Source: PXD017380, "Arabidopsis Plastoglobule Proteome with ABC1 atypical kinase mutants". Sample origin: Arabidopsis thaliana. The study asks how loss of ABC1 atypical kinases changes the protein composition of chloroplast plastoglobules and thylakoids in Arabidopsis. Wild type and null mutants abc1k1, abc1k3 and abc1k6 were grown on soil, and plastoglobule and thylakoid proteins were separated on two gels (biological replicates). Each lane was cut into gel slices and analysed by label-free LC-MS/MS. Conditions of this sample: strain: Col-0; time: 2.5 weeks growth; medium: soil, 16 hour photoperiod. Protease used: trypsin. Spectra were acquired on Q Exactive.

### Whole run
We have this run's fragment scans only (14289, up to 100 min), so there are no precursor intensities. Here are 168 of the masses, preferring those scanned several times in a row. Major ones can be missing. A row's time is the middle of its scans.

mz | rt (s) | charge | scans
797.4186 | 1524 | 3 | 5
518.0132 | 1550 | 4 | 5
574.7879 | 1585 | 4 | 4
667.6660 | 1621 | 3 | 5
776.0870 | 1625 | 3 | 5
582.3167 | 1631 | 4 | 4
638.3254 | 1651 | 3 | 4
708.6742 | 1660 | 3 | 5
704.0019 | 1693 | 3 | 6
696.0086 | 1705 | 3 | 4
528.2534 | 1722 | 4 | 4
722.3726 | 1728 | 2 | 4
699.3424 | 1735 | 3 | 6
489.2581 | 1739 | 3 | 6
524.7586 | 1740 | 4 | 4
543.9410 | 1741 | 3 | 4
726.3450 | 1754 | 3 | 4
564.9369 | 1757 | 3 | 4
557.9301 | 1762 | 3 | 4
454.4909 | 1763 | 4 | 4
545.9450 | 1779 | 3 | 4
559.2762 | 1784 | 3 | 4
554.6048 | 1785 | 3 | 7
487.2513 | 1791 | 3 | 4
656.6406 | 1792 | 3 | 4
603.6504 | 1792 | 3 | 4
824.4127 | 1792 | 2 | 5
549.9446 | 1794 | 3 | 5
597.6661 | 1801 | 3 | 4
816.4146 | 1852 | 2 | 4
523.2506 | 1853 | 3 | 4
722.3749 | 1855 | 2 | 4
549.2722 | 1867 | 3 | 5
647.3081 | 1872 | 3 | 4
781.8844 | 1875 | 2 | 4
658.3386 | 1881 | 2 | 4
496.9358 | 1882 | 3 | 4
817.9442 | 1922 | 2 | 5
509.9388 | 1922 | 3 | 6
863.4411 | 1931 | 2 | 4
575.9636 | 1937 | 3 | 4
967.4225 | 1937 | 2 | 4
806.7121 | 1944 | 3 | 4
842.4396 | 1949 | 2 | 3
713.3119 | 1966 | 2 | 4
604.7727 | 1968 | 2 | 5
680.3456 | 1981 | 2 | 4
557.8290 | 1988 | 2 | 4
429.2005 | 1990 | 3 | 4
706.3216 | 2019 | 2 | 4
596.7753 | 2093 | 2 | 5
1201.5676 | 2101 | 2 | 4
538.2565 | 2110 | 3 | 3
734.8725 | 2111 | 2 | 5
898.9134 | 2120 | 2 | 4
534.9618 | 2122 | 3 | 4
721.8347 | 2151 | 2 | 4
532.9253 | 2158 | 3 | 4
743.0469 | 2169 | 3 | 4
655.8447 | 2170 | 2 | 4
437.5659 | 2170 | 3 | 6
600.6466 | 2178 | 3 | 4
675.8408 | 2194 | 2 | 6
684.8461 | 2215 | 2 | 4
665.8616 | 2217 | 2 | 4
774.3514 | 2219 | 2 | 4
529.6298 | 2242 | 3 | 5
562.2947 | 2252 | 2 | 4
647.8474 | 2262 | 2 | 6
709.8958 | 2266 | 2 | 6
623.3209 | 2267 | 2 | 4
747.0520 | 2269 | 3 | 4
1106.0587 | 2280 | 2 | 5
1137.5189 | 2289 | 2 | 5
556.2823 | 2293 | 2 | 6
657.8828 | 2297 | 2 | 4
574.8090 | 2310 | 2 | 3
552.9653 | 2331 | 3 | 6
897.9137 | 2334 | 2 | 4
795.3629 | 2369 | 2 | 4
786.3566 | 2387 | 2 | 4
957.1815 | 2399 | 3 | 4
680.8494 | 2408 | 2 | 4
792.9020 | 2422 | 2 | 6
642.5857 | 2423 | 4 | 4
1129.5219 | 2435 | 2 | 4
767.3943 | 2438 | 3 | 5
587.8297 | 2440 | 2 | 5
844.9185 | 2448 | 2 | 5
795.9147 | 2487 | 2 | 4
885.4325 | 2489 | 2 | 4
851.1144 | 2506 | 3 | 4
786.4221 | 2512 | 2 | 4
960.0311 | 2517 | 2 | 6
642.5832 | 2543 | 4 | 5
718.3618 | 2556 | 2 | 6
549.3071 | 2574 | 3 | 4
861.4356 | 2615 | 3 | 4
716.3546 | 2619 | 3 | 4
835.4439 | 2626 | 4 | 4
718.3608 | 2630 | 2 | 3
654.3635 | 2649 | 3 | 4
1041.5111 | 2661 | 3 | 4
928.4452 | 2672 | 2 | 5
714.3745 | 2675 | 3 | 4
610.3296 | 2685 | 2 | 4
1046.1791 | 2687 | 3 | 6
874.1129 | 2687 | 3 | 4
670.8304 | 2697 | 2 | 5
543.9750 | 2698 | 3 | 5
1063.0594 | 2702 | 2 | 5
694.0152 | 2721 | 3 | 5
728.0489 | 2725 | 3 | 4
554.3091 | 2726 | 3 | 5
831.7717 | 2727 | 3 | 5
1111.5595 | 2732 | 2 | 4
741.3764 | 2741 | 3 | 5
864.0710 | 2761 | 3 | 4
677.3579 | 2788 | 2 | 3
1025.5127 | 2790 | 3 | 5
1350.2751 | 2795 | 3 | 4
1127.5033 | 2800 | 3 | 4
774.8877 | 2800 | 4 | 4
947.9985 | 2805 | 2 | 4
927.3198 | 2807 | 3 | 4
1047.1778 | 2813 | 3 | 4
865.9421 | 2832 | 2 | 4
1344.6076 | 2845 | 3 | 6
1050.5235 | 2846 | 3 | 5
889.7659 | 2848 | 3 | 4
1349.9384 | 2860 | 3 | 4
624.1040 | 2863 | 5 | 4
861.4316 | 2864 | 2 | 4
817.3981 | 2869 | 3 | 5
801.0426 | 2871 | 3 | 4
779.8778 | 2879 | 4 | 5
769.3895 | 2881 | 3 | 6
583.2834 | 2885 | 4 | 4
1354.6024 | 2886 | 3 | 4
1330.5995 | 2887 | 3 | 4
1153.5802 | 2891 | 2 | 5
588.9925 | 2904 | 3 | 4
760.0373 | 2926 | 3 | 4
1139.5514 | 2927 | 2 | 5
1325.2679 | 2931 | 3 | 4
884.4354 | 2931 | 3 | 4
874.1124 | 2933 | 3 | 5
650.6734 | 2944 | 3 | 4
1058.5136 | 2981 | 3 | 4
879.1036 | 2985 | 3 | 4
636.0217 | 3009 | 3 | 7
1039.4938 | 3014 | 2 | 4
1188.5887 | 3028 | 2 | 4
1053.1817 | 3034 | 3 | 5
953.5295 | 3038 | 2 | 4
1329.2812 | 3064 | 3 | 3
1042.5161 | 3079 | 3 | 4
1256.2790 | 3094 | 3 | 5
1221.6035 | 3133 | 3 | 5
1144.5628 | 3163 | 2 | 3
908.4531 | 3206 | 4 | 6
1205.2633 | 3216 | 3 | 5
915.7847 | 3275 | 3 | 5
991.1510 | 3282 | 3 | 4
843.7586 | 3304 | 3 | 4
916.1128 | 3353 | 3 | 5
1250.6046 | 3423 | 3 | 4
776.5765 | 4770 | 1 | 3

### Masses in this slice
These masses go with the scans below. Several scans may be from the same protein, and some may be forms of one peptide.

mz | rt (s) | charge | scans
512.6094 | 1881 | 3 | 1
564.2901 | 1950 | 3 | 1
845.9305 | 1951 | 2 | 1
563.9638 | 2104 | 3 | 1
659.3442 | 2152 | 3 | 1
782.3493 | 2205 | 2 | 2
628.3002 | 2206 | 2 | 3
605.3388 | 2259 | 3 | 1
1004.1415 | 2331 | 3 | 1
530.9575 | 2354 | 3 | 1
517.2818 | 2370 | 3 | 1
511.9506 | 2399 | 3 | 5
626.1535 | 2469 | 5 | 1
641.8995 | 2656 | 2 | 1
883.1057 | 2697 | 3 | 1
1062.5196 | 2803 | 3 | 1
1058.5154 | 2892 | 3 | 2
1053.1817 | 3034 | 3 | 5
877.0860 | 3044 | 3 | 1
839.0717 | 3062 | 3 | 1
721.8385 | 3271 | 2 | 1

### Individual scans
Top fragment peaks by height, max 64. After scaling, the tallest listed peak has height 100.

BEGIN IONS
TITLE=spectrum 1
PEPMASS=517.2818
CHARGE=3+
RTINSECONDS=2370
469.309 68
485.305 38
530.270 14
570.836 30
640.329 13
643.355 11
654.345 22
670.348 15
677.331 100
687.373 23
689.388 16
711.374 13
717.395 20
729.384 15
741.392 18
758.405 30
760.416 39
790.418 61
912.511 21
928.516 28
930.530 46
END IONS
What each peak is: {"570.84": "y_11^2", "677.33": "b_6", "689.39": "y_6", "760.42": "y_7", "790.42": "b_7", "912.51": "y_9-18", "930.53": "y_9"}
Sequence: FFDPLGLASDP[+15.9949]VKK (very low)
From: Chlorophyll a-b binding protein CP29.2, chloroplastic (LHCB4.2, Q9XF88), if the peptide is right

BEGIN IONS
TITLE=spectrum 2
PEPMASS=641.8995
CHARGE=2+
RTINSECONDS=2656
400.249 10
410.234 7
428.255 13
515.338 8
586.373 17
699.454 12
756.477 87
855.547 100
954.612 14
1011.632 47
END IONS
What each peak is: {"410.23": "b_5-18", "428.26": "b_5", "515.34": "y_4", "586.37": "y_5", "699.45": "y_6", "756.48": "y_7", "855.55": "y_8", "954.61": "y_9", "1011.63": "y_10"}
Sequence: SALGVVGLALNLR (very high)
From: Photosystem II D2 protein (psbD, P56761)

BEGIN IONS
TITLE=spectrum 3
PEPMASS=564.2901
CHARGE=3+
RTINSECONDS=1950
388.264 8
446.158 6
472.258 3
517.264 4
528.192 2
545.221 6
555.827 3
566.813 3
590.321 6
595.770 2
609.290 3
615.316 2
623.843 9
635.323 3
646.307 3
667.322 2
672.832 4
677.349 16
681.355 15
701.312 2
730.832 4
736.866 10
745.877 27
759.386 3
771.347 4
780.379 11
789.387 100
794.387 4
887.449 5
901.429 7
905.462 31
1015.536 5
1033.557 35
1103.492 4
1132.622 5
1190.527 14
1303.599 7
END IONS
What each peak is: {"566.81": "y_10^2", "590.32": "y_5", "615.32": "y_11-17^2", "623.84": "y_11^2", "672.83": "y_12-17^2", "677.35": "y_6", "681.36": "y_12^2", "736.87": "y_13-18^2", "745.88": "y_13^2", "780.38": "y_14-18^2", "789.39": "y_14^2", "887.45": "y_8-18", "901.43": "b_8", "905.46": "y_8", "1015.54": "y_9-18", "1033.56": "y_9", "1132.62": "y_10", "1303.60": "b_12"}
Sequence: LSEDNVKDLSSDLQK (very high)
From: Ribosome-recycling factor, chloroplastic (RRF, Q9M1X0)

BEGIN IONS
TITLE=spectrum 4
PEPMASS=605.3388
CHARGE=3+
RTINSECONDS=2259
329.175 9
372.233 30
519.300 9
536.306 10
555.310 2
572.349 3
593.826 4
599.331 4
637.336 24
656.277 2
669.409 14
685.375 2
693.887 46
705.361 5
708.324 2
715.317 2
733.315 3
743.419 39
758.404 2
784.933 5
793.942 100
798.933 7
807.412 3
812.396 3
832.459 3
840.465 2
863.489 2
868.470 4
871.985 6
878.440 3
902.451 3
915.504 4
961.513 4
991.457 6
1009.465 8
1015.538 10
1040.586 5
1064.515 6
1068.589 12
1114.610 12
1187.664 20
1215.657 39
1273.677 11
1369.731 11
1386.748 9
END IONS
What each peak is: {"519.30": "y_5", "536.31": "y_9^2", "555.31": "b_10^2", "593.83": "y_10^2", "599.33": "prec-18^3", "637.34": "y_11^2", "685.38": "y_12-17^2", "693.89": "y_12^2", "705.36": "y_6", "743.42": "y_13^2", "784.93": "y_14-18^2", "793.94": "y_14^2", "798.93": "b_14^2", "871.99": "y_15^2", "915.50": "y_8", "1273.68": "y_11", "1369.73": "y_12-17", "1386.75": "y_12"}
Sequence: AK[+27.9949]TVISDRPLWFPGAK (high)
From: Chlorophyll a-b binding protein CP29.2, chloroplastic (LHCB4.2, Q9XF88)

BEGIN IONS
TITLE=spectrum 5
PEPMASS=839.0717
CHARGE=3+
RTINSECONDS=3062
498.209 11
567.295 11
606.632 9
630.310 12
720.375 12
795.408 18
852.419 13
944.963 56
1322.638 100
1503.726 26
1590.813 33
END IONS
What each peak is: {"795.41": "b_15^2", "852.42": "b_16^2", "944.96": "b_18^2", "1322.64": "b_12"}
Sequence: GPIENLFDHLADPVANNAWSYAT (low)
From: Chlorophyll a-b binding protein 2.2, chloroplastic (LHCB2.2, Q9S7J7) (or a close relative), if the peptide is right

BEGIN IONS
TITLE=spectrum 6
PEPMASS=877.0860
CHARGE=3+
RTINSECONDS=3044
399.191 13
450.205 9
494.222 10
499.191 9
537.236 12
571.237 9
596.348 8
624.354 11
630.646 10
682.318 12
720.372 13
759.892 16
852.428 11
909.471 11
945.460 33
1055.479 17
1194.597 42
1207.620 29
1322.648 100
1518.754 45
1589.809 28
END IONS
What each peak is: {"450.21": "y_4-18", "537.24": "y_5-18", "759.89": "b_14^2", "852.43": "b_16^2", "1207.62": "b_11", "1322.65": "b_12", "1589.81": "b_15"}
Sequence: GPIENLFDHLADPVANNAWSYATN (low)
From: Chlorophyll a-b binding protein 2.2, chloroplastic (LHCB2.2, Q9S7J7) (or a close relative), if the peptide is right

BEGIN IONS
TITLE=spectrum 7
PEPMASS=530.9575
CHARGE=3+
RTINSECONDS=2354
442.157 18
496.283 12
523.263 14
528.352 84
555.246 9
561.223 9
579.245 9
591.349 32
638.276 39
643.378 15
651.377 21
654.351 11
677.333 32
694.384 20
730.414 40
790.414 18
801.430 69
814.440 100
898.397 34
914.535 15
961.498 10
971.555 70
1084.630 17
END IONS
What each peak is: {"528.35": "y_4", "591.35": "y_11^2", "643.38": "y_5", "677.33": "b_6", "730.41": "y_6", "790.41": "b_7", "914.54": "y_8", "971.56": "y_9", "1084.63": "y_10"}
Sequence: FFDPLGLASDPVK[+57.0215]K (moderate) or FFDPLGLASDPVKK[+57.0215] (very low)
The site of the modification is ambiguous.
From: Chlorophyll a-b binding protein CP29.2, chloroplastic (LHCB4.2, Q9XF88), if the peptide is right

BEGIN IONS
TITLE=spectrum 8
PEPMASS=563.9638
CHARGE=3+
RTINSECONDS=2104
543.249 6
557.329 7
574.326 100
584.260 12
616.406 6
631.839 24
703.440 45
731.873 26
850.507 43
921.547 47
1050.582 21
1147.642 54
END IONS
What each peak is: {"543.25": "b_5", "574.33": "y_10^2", "616.41": "y_5", "631.84": "y_11^2", "703.44": "y_6", "731.87": "y_13^2", "850.51": "y_7", "921.55": "y_8", "1050.58": "y_9", "1147.64": "y_10"}
Sequence: NLAEDPEAFSELKVK (very high)
From: Chlorophyll a-b binding protein 2.2, chloroplastic (LHCB2.2, Q9S7J7) (or a close relative)

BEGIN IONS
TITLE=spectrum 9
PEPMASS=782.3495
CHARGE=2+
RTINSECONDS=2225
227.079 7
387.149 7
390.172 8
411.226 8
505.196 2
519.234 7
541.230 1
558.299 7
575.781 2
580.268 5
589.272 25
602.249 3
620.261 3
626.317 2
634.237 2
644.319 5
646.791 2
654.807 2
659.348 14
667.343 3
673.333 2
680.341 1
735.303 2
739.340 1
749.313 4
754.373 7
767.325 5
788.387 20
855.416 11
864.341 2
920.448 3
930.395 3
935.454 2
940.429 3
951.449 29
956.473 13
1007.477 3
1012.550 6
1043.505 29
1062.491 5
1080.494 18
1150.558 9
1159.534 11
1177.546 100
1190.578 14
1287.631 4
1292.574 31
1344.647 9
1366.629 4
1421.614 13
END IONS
What each peak is: {"387.15": "b_4", "411.23": "y_3", "505.20": "internal DP[+15.9949]EF", "541.23": "internal ETFY", "558.30": "y_4", "580.27": "y_9-18^2", "589.27": "y_9^2", "620.26": "internal P[+15.9949]EFET", "646.79": "y_10^2", "659.35": "y_5", "767.33": "internal P[+15.9949]EFETF", "788.39": "y_6", "935.45": "y_7", "1159.53": "y_9-18", "1177.55": "y_9", "1292.57": "y_10", "1421.61": "y_11"}
Sequence: AAEDP[+15.9949]EFETFYTK (very low)
From: Photosystem II D2 protein (psbD, P56761), if the peptide is right

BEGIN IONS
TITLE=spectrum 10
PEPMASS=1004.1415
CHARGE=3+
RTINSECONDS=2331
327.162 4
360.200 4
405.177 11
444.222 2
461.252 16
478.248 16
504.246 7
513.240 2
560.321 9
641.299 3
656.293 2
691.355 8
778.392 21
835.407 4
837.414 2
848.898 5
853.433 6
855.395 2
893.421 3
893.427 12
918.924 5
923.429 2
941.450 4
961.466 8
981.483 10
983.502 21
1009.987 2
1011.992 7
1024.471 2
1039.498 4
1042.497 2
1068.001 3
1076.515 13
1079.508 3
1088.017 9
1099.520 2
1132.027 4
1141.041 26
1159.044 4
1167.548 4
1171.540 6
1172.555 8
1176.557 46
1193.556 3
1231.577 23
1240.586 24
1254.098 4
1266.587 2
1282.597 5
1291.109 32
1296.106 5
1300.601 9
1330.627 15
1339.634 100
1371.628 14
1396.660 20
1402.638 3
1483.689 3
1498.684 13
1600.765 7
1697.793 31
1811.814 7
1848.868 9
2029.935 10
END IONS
What each peak is: {"656.29": "internal PTQAEE", "893.43": "y_23^3", "961.47": "y_16^2", "983.50": "y_8", "1011.99": "y_17^2", "1068.00": "y_18-17^2", "1076.52": "y_18^2", "1132.03": "y_19-18^2", "1141.04": "y_19^2", "1167.55": "y_20-18^2", "1176.56": "y_20^2", "1231.58": "y_21-18^2", "1240.59": "y_21^2", "1282.60": "y_22-17^2", "1291.11": "y_22^2", "1330.63": "y_23-18^2", "1339.63": "y_23^2", "1396.66": "y_24^2"}
Sequence: AFNPTQAEETYSM[+15.9949]VTANRFWSQIFGV (moderate) or AFNPTQAEETYSMVTANRFW[+15.9949]SQIFGV (very low)
The site of the modification is ambiguous.
From: Photosystem II D2 protein (psbD, P56761)

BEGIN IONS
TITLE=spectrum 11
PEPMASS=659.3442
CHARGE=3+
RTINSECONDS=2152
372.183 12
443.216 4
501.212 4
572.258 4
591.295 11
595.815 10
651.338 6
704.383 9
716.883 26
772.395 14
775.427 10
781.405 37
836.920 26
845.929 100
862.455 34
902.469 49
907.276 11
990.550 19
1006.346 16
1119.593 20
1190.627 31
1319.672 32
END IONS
What each peak is: {"443.22": "internal EIEA", "591.30": "y_5", "595.82": "y_11^2", "651.34": "y_12-18^2", "704.38": "y_6", "716.88": "y_13^2", "772.40": "y_14-18^2", "775.43": "y_7", "781.41": "y_14^2", "836.92": "y_15-18^2", "845.93": "y_15^2", "862.46": "y_8", "902.47": "y_16^2", "990.55": "y_9", "1119.59": "y_10", "1190.63": "y_11", "1319.67": "y_12"}
Sequence: ATIEEIEAEKSAIETDVK (very high)
From: Ribosome-recycling factor, chloroplastic (RRF, Q9M1X0)

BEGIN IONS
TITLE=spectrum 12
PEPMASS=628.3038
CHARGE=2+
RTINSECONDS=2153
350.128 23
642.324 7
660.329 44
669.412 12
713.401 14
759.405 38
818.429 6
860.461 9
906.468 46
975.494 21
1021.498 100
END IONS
What each peak is: {"350.13": "b_3", "642.32": "y_5-18", "660.33": "y_5", "759.41": "y_6", "906.47": "y_7", "1021.50": "y_8"}
Sequence: AYDFVS[+27.9949]QEIR (very low)
From: Photosystem II D2 protein (psbD, P56761), if the peptide is right

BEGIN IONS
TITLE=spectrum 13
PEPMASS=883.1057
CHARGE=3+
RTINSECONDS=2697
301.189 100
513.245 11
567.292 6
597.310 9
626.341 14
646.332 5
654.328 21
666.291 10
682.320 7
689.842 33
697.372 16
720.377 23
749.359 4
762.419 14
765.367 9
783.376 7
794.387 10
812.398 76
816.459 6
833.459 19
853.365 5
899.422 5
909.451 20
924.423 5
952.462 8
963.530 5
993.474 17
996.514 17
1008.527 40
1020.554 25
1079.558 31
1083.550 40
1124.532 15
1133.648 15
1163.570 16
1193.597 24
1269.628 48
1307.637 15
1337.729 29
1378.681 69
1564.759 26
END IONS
What each peak is: {"301.19": "y_3", "513.25": "b_4", "567.29": "internal PVANNA", "597.31": "b_11^2", "626.34": "b_5", "654.33": "b_12^2", "689.84": "b_13^2", "697.37": "b_6", "762.42": "y_7", "794.39": "b_7-18", "812.40": "b_7", "833.46": "y_8", "899.42": "b_16-17^2", "909.45": "b_8", "996.51": "y_9", "1008.53": "b_9", "1079.56": "b_10", "1083.55": "y_10", "1124.53": "b_20^2", "1193.60": "b_11", "1269.63": "y_11", "1307.64": "b_12", "1378.68": "b_13", "1564.76": "b_14"}
Sequence: LFDHLADPVANNAWSYATNFVPGK (very high)
From: Chlorophyll a-b binding protein 2.2, chloroplastic (LHCB2.2, Q9S7J7)

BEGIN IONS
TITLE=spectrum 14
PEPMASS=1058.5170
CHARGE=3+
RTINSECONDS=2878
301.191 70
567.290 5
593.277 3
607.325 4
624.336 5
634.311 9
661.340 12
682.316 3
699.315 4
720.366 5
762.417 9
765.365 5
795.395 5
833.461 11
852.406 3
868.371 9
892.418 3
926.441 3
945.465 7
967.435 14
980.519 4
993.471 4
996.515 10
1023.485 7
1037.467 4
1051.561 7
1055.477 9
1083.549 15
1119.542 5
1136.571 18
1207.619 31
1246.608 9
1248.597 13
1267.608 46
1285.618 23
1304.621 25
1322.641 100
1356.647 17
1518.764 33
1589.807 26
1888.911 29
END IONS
Against scan 13, the neutral mass is about 526.23 Da heavier. Recurring here: that scan's y_3, y_7, y_8, y_9 and y_10.
What each peak is: {"301.19": "y_3", "567.29": "internal PVANNA", "624.34": "b_6", "634.31": "y_11-18^2", "762.42": "y_7", "795.40": "b_15^2", "833.46": "y_8", "926.44": "y_17^2", "996.52": "y_9", "1023.49": "b_9", "1037.47": "b_19-17^2", "1083.55": "y_10", "1119.54": "b_10-17", "1136.57": "b_10", "1207.62": "b_11", "1248.60": "b_23-17^2", "1267.61": "y_11-18", "1285.62": "y_11", "1304.62": "b_12-18", "1322.64": "b_12", "1356.65": "y_12", "1518.76": "b_14", "1589.81": "b_15", "1888.91": "b_18"}
Sequence: GPIENLFDHLADPVANNAW[+15.9949]SYATNFVPGK (high)
From: Chlorophyll a-b binding protein 2.2, chloroplastic (LHCB2.2, Q9S7J7)

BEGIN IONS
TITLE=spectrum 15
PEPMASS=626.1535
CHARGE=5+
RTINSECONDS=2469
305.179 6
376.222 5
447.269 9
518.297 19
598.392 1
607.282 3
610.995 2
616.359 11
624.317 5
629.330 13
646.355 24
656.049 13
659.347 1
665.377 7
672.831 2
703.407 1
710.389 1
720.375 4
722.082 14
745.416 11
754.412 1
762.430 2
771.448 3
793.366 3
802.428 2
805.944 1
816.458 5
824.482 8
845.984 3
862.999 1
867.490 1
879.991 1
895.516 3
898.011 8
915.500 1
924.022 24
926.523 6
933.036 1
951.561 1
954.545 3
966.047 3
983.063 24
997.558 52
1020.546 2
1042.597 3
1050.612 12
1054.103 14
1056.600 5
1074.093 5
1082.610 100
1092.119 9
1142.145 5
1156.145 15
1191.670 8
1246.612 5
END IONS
What each peak is: {"305.18": "y_3", "376.22": "y_4", "518.30": "y_6", "616.36": "b_17^3", "629.33": "y_7-17", "646.36": "y_7", "665.38": "b_18^3", "710.39": "y_15-17^2", "722.08": "b_20^3", "745.42": "y_8", "754.41": "b_7", "816.46": "y_9", "845.98": "b_15^2", "867.49": "b_8", "895.52": "b_16^2", "915.50": "b_17-17^2", "924.02": "b_17^2", "997.56": "b_18^2", "1020.55": "y_11", "1054.10": "b_19^2", "1074.09": "b_20-17^2", "1082.61": "b_20^2", "1156.15": "b_21^2", "1191.67": "b_22^2"}
Sequence: AQLQLAEIKHARLAM[+15.9949]VGFLGFAVQAAATGK (high)
From: Chlorophyll a-b binding protein CP29.2, chloroplastic (LHCB4.2, Q9XF88)

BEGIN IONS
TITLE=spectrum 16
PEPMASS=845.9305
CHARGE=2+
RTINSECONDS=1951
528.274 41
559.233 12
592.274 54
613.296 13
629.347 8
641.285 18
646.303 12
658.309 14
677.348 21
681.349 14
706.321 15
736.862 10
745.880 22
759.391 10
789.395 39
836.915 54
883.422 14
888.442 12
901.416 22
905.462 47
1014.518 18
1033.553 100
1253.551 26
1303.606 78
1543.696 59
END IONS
Same neutral mass as scan 3, in a different charge state and at about the same time. Shared peaks include that scan's b_8, b_12, y_6, y_8, y_9, y_12^2, y_13^2 and y_14^2.
What each peak is: {"559.23": "b_5", "641.29": "b_6-17", "658.31": "b_6", "677.35": "y_6", "681.35": "y_12^2", "736.86": "y_13-18^2", "745.88": "y_13^2", "789.40": "y_14^2", "836.92": "prec-18^2", "883.42": "b_8-18", "888.44": "y_8-17", "901.42": "b_8", "905.46": "y_8", "1014.52": "b_9", "1033.55": "y_9", "1303.61": "b_12"}
Sequence: LSEDNVKDLSSDLQK (very high)
From: Ribosome-recycling factor, chloroplastic (RRF, Q9M1X0)

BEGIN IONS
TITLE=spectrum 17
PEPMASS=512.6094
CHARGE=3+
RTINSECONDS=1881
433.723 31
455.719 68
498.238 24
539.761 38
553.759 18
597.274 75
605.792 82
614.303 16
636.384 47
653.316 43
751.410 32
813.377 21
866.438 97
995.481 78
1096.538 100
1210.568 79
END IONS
What each peak is: {"433.72": "y_7^2", "539.76": "y_9-18^2", "597.27": "y_10-17^2", "605.79": "y_10^2", "636.38": "y_5", "751.41": "y_6", "866.44": "y_7", "995.48": "y_8", "1096.54": "y_9", "1210.57": "y_10"}
Sequence: IVINTEDDSFVKR (very high)
From: hypothetical protein (AT9943_LOCUS16720, A0A7G2F5N8)

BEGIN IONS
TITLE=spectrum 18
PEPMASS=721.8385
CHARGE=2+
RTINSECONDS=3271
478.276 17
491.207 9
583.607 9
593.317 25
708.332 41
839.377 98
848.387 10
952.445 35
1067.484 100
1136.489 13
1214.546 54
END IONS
What each peak is: {"478.28": "y_3", "491.21": "b_4", "708.33": "y_5", "839.38": "y_6", "952.45": "y_7", "1067.48": "y_8", "1214.55": "y_9"}
Sequence: DLFDIMDDW[+3.9949]LR (high)
From: Photosystem II D2 protein (psbD, P56761)

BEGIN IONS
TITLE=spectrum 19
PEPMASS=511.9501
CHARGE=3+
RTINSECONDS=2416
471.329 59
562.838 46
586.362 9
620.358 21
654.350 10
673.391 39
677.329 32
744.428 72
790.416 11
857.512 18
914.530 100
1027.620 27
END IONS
What each peak is: {"471.33": "y_4", "562.84": "y_11^2", "586.36": "y_5", "620.36": "y_12^2", "673.39": "y_6", "677.33": "b_6", "744.43": "y_7", "790.42": "b_7", "857.51": "y_8", "914.53": "y_9", "1027.62": "y_10"}
Sequence: FFDPLGLASDPVKK (very high)
From: Chlorophyll a-b binding protein CP29.2, chloroplastic (LHCB4.2, Q9XF88)

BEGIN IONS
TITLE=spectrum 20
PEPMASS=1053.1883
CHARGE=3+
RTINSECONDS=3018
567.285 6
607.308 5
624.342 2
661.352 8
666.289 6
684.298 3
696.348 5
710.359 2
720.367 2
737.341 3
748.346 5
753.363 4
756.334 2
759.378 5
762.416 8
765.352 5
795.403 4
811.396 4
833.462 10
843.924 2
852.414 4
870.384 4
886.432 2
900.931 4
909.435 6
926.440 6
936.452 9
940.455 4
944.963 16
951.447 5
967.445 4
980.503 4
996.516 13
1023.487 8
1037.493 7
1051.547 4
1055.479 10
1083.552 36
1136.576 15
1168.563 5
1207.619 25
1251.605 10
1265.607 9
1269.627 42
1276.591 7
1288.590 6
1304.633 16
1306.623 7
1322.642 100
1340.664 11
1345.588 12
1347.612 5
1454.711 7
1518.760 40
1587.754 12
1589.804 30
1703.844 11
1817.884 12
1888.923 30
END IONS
Against scan 14, this peptide measures about 15.99 Da lighter. Shared peaks include scan 14's b_14, b_15, b_15^2, b_18, y_7, y_8, y_9 and y_10. Moved by the same mass: scan 14's y_11 to 1269.63, y_12 to 1340.66.
What each peak is: {"567.29": "internal PVANNA", "607.31": "b_6-17", "624.34": "b_6", "762.42": "y_7", "795.40": "b_15^2", "811.40": "y_15-18^2", "833.46": "y_8", "886.43": "b_8", "900.93": "b_17-17^2", "936.45": "b_18-17^2", "944.96": "b_18^2", "996.52": "y_9", "1023.49": "b_9", "1083.55": "y_10", "1136.58": "b_10", "1207.62": "b_11", "1251.61": "y_11-18", "1269.63": "y_11", "1304.63": "b_12-18", "1322.64": "b_12", "1340.66": "y_12", "1454.71": "y_13", "1518.76": "b_14", "1589.80": "b_15", "1703.84": "b_16", "1817.88": "b_17", "1888.92": "b_18"}
Sequence: GPIENLFDHLADPVANNAWSYATNFVPGK (very high)
From: Chlorophyll a-b binding protein 2.2, chloroplastic (LHCB2.2, Q9S7J7)

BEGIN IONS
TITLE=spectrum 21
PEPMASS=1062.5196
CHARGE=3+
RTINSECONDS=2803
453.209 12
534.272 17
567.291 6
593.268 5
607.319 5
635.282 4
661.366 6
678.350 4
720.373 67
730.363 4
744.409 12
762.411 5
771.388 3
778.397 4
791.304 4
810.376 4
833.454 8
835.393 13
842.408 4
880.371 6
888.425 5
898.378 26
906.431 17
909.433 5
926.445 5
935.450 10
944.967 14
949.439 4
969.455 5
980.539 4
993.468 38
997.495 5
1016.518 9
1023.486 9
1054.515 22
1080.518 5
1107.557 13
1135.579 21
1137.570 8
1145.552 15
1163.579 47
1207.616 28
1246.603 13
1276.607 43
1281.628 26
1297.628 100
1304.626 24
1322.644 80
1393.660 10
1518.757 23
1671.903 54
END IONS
What each peak is: {"567.29": "internal PVANNA", "607.32": "b_6-17", "661.37": "y_6", "744.41": "y_7-18", "762.41": "y_7", "833.45": "y_8", "909.43": "b_17^2", "944.97": "b_18^2", "1023.49": "b_9", "1207.62": "b_11", "1281.63": "y_23^2", "1297.63": "y_11", "1304.63": "b_12-18", "1322.64": "b_12", "1393.66": "b_25^2", "1518.76": "b_14"}
Sequence: GPIENLFDHLADPVANNAWS[+27.9949]YATNFVPGK (low)
From: Chlorophyll a-b binding protein 2.2, chloroplastic (LHCB2.2, Q9S7J7), if the peptide is right

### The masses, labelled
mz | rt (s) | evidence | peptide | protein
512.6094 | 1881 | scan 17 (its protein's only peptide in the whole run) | IVINTEDDSFVKR | hypothetical protein (A0A7G2F5N8) (rests on one peptide)
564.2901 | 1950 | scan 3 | LSEDNVKDLSSDLQK | RRF
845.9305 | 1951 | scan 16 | LSEDNVKDLSSDLQK | RRF
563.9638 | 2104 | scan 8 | NLAEDPEAFSELKVK | LHCB2.2 (or a close relative)
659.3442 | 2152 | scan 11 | ATIEEIEAEKSAIETDVK | RRF
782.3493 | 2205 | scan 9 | AAEDP[+15.9949]EFETFYTK (only a guess) | psbD, if the peptide is right
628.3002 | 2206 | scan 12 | AYDFVS[+27.9949]QEIR (only a guess) | psbD, if the peptide is right
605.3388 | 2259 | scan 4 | AK[+27.9949]TVISDRPLWFPGAK | LHCB4.2
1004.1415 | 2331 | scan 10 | AFNPTQAEETYSM[+15.9949]VTANRFWSQIFGV (site uncertain) | psbD
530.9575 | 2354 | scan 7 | FFDPLGLASDPVK[+57.0215]K (uncertain) | LHCB4.2, if the peptide is right
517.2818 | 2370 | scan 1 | FFDPLGLASDP[+15.9949]VKK (only a guess) | LHCB4.2, if the peptide is right
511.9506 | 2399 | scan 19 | FFDPLGLASDPVKK | LHCB4.2
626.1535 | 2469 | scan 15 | AQLQLAEIKHARLAM[+15.9949]VGFLGFAVQAAATGK | LHCB4.2
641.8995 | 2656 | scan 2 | SALGVVGLALNLR | psbD
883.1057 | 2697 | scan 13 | LFDHLADPVANNAWSYATNFVPGK | LHCB2.2
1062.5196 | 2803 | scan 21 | GPIENLFDHLADPVANNAWS[+27.9949]YATNFVPGK (only a guess) | LHCB2.2, if the peptide is right
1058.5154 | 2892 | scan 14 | GPIENLFDHLADPVANNAW[+15.9949]SYATNFVPGK | LHCB2.2
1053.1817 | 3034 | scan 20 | GPIENLFDHLADPVANNAWSYATNFVPGK | LHCB2.2
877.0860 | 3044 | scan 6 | GPIENLFDHLADPVANNAWSYATN (uncertain) | LHCB2.2 (or a close relative), if the peptide is right
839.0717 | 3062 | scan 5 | GPIENLFDHLADPVANNAWSYAT (uncertain) | LHCB2.2 (or a close relative), if the peptide is right
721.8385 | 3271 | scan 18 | DLFDIMDDW[+3.9949]LR | psbD

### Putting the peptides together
- Scans 2, 10 and 18: 3 peptides of Photosystem II D2 protein (psbD, P56761). These scans cover residues 14-24, 235-260 and 283-295 of its 353 residues. Scans 9 and 12 may belong here too.
- Scans 3, 11 and 16: 2 peptides of Ribosome-recycling factor, chloroplastic (RRF, Q9M1X0). These scans cover residues 83-100 and 238-252 of its 275 residues.
- Scans 4, 15 and 19: 3 peptides of Chlorophyll a-b binding protein CP29.2, chloroplastic (LHCB4.2, Q9XF88). These scans cover residues 45-60 and 219-262 of its 287 residues. Scans 1 and 7 may belong here too.
- Scans 8, 13, 14 and 20: 3 peptides of Chlorophyll a-b binding protein 2.2, chloroplastic (LHCB2.2, Q9S7J7). These scans cover residues 198-212 and 237-265 of its 265 residues. 1 of the peptides could also come from a close relative. Scans 5, 6 and 21 may belong here too.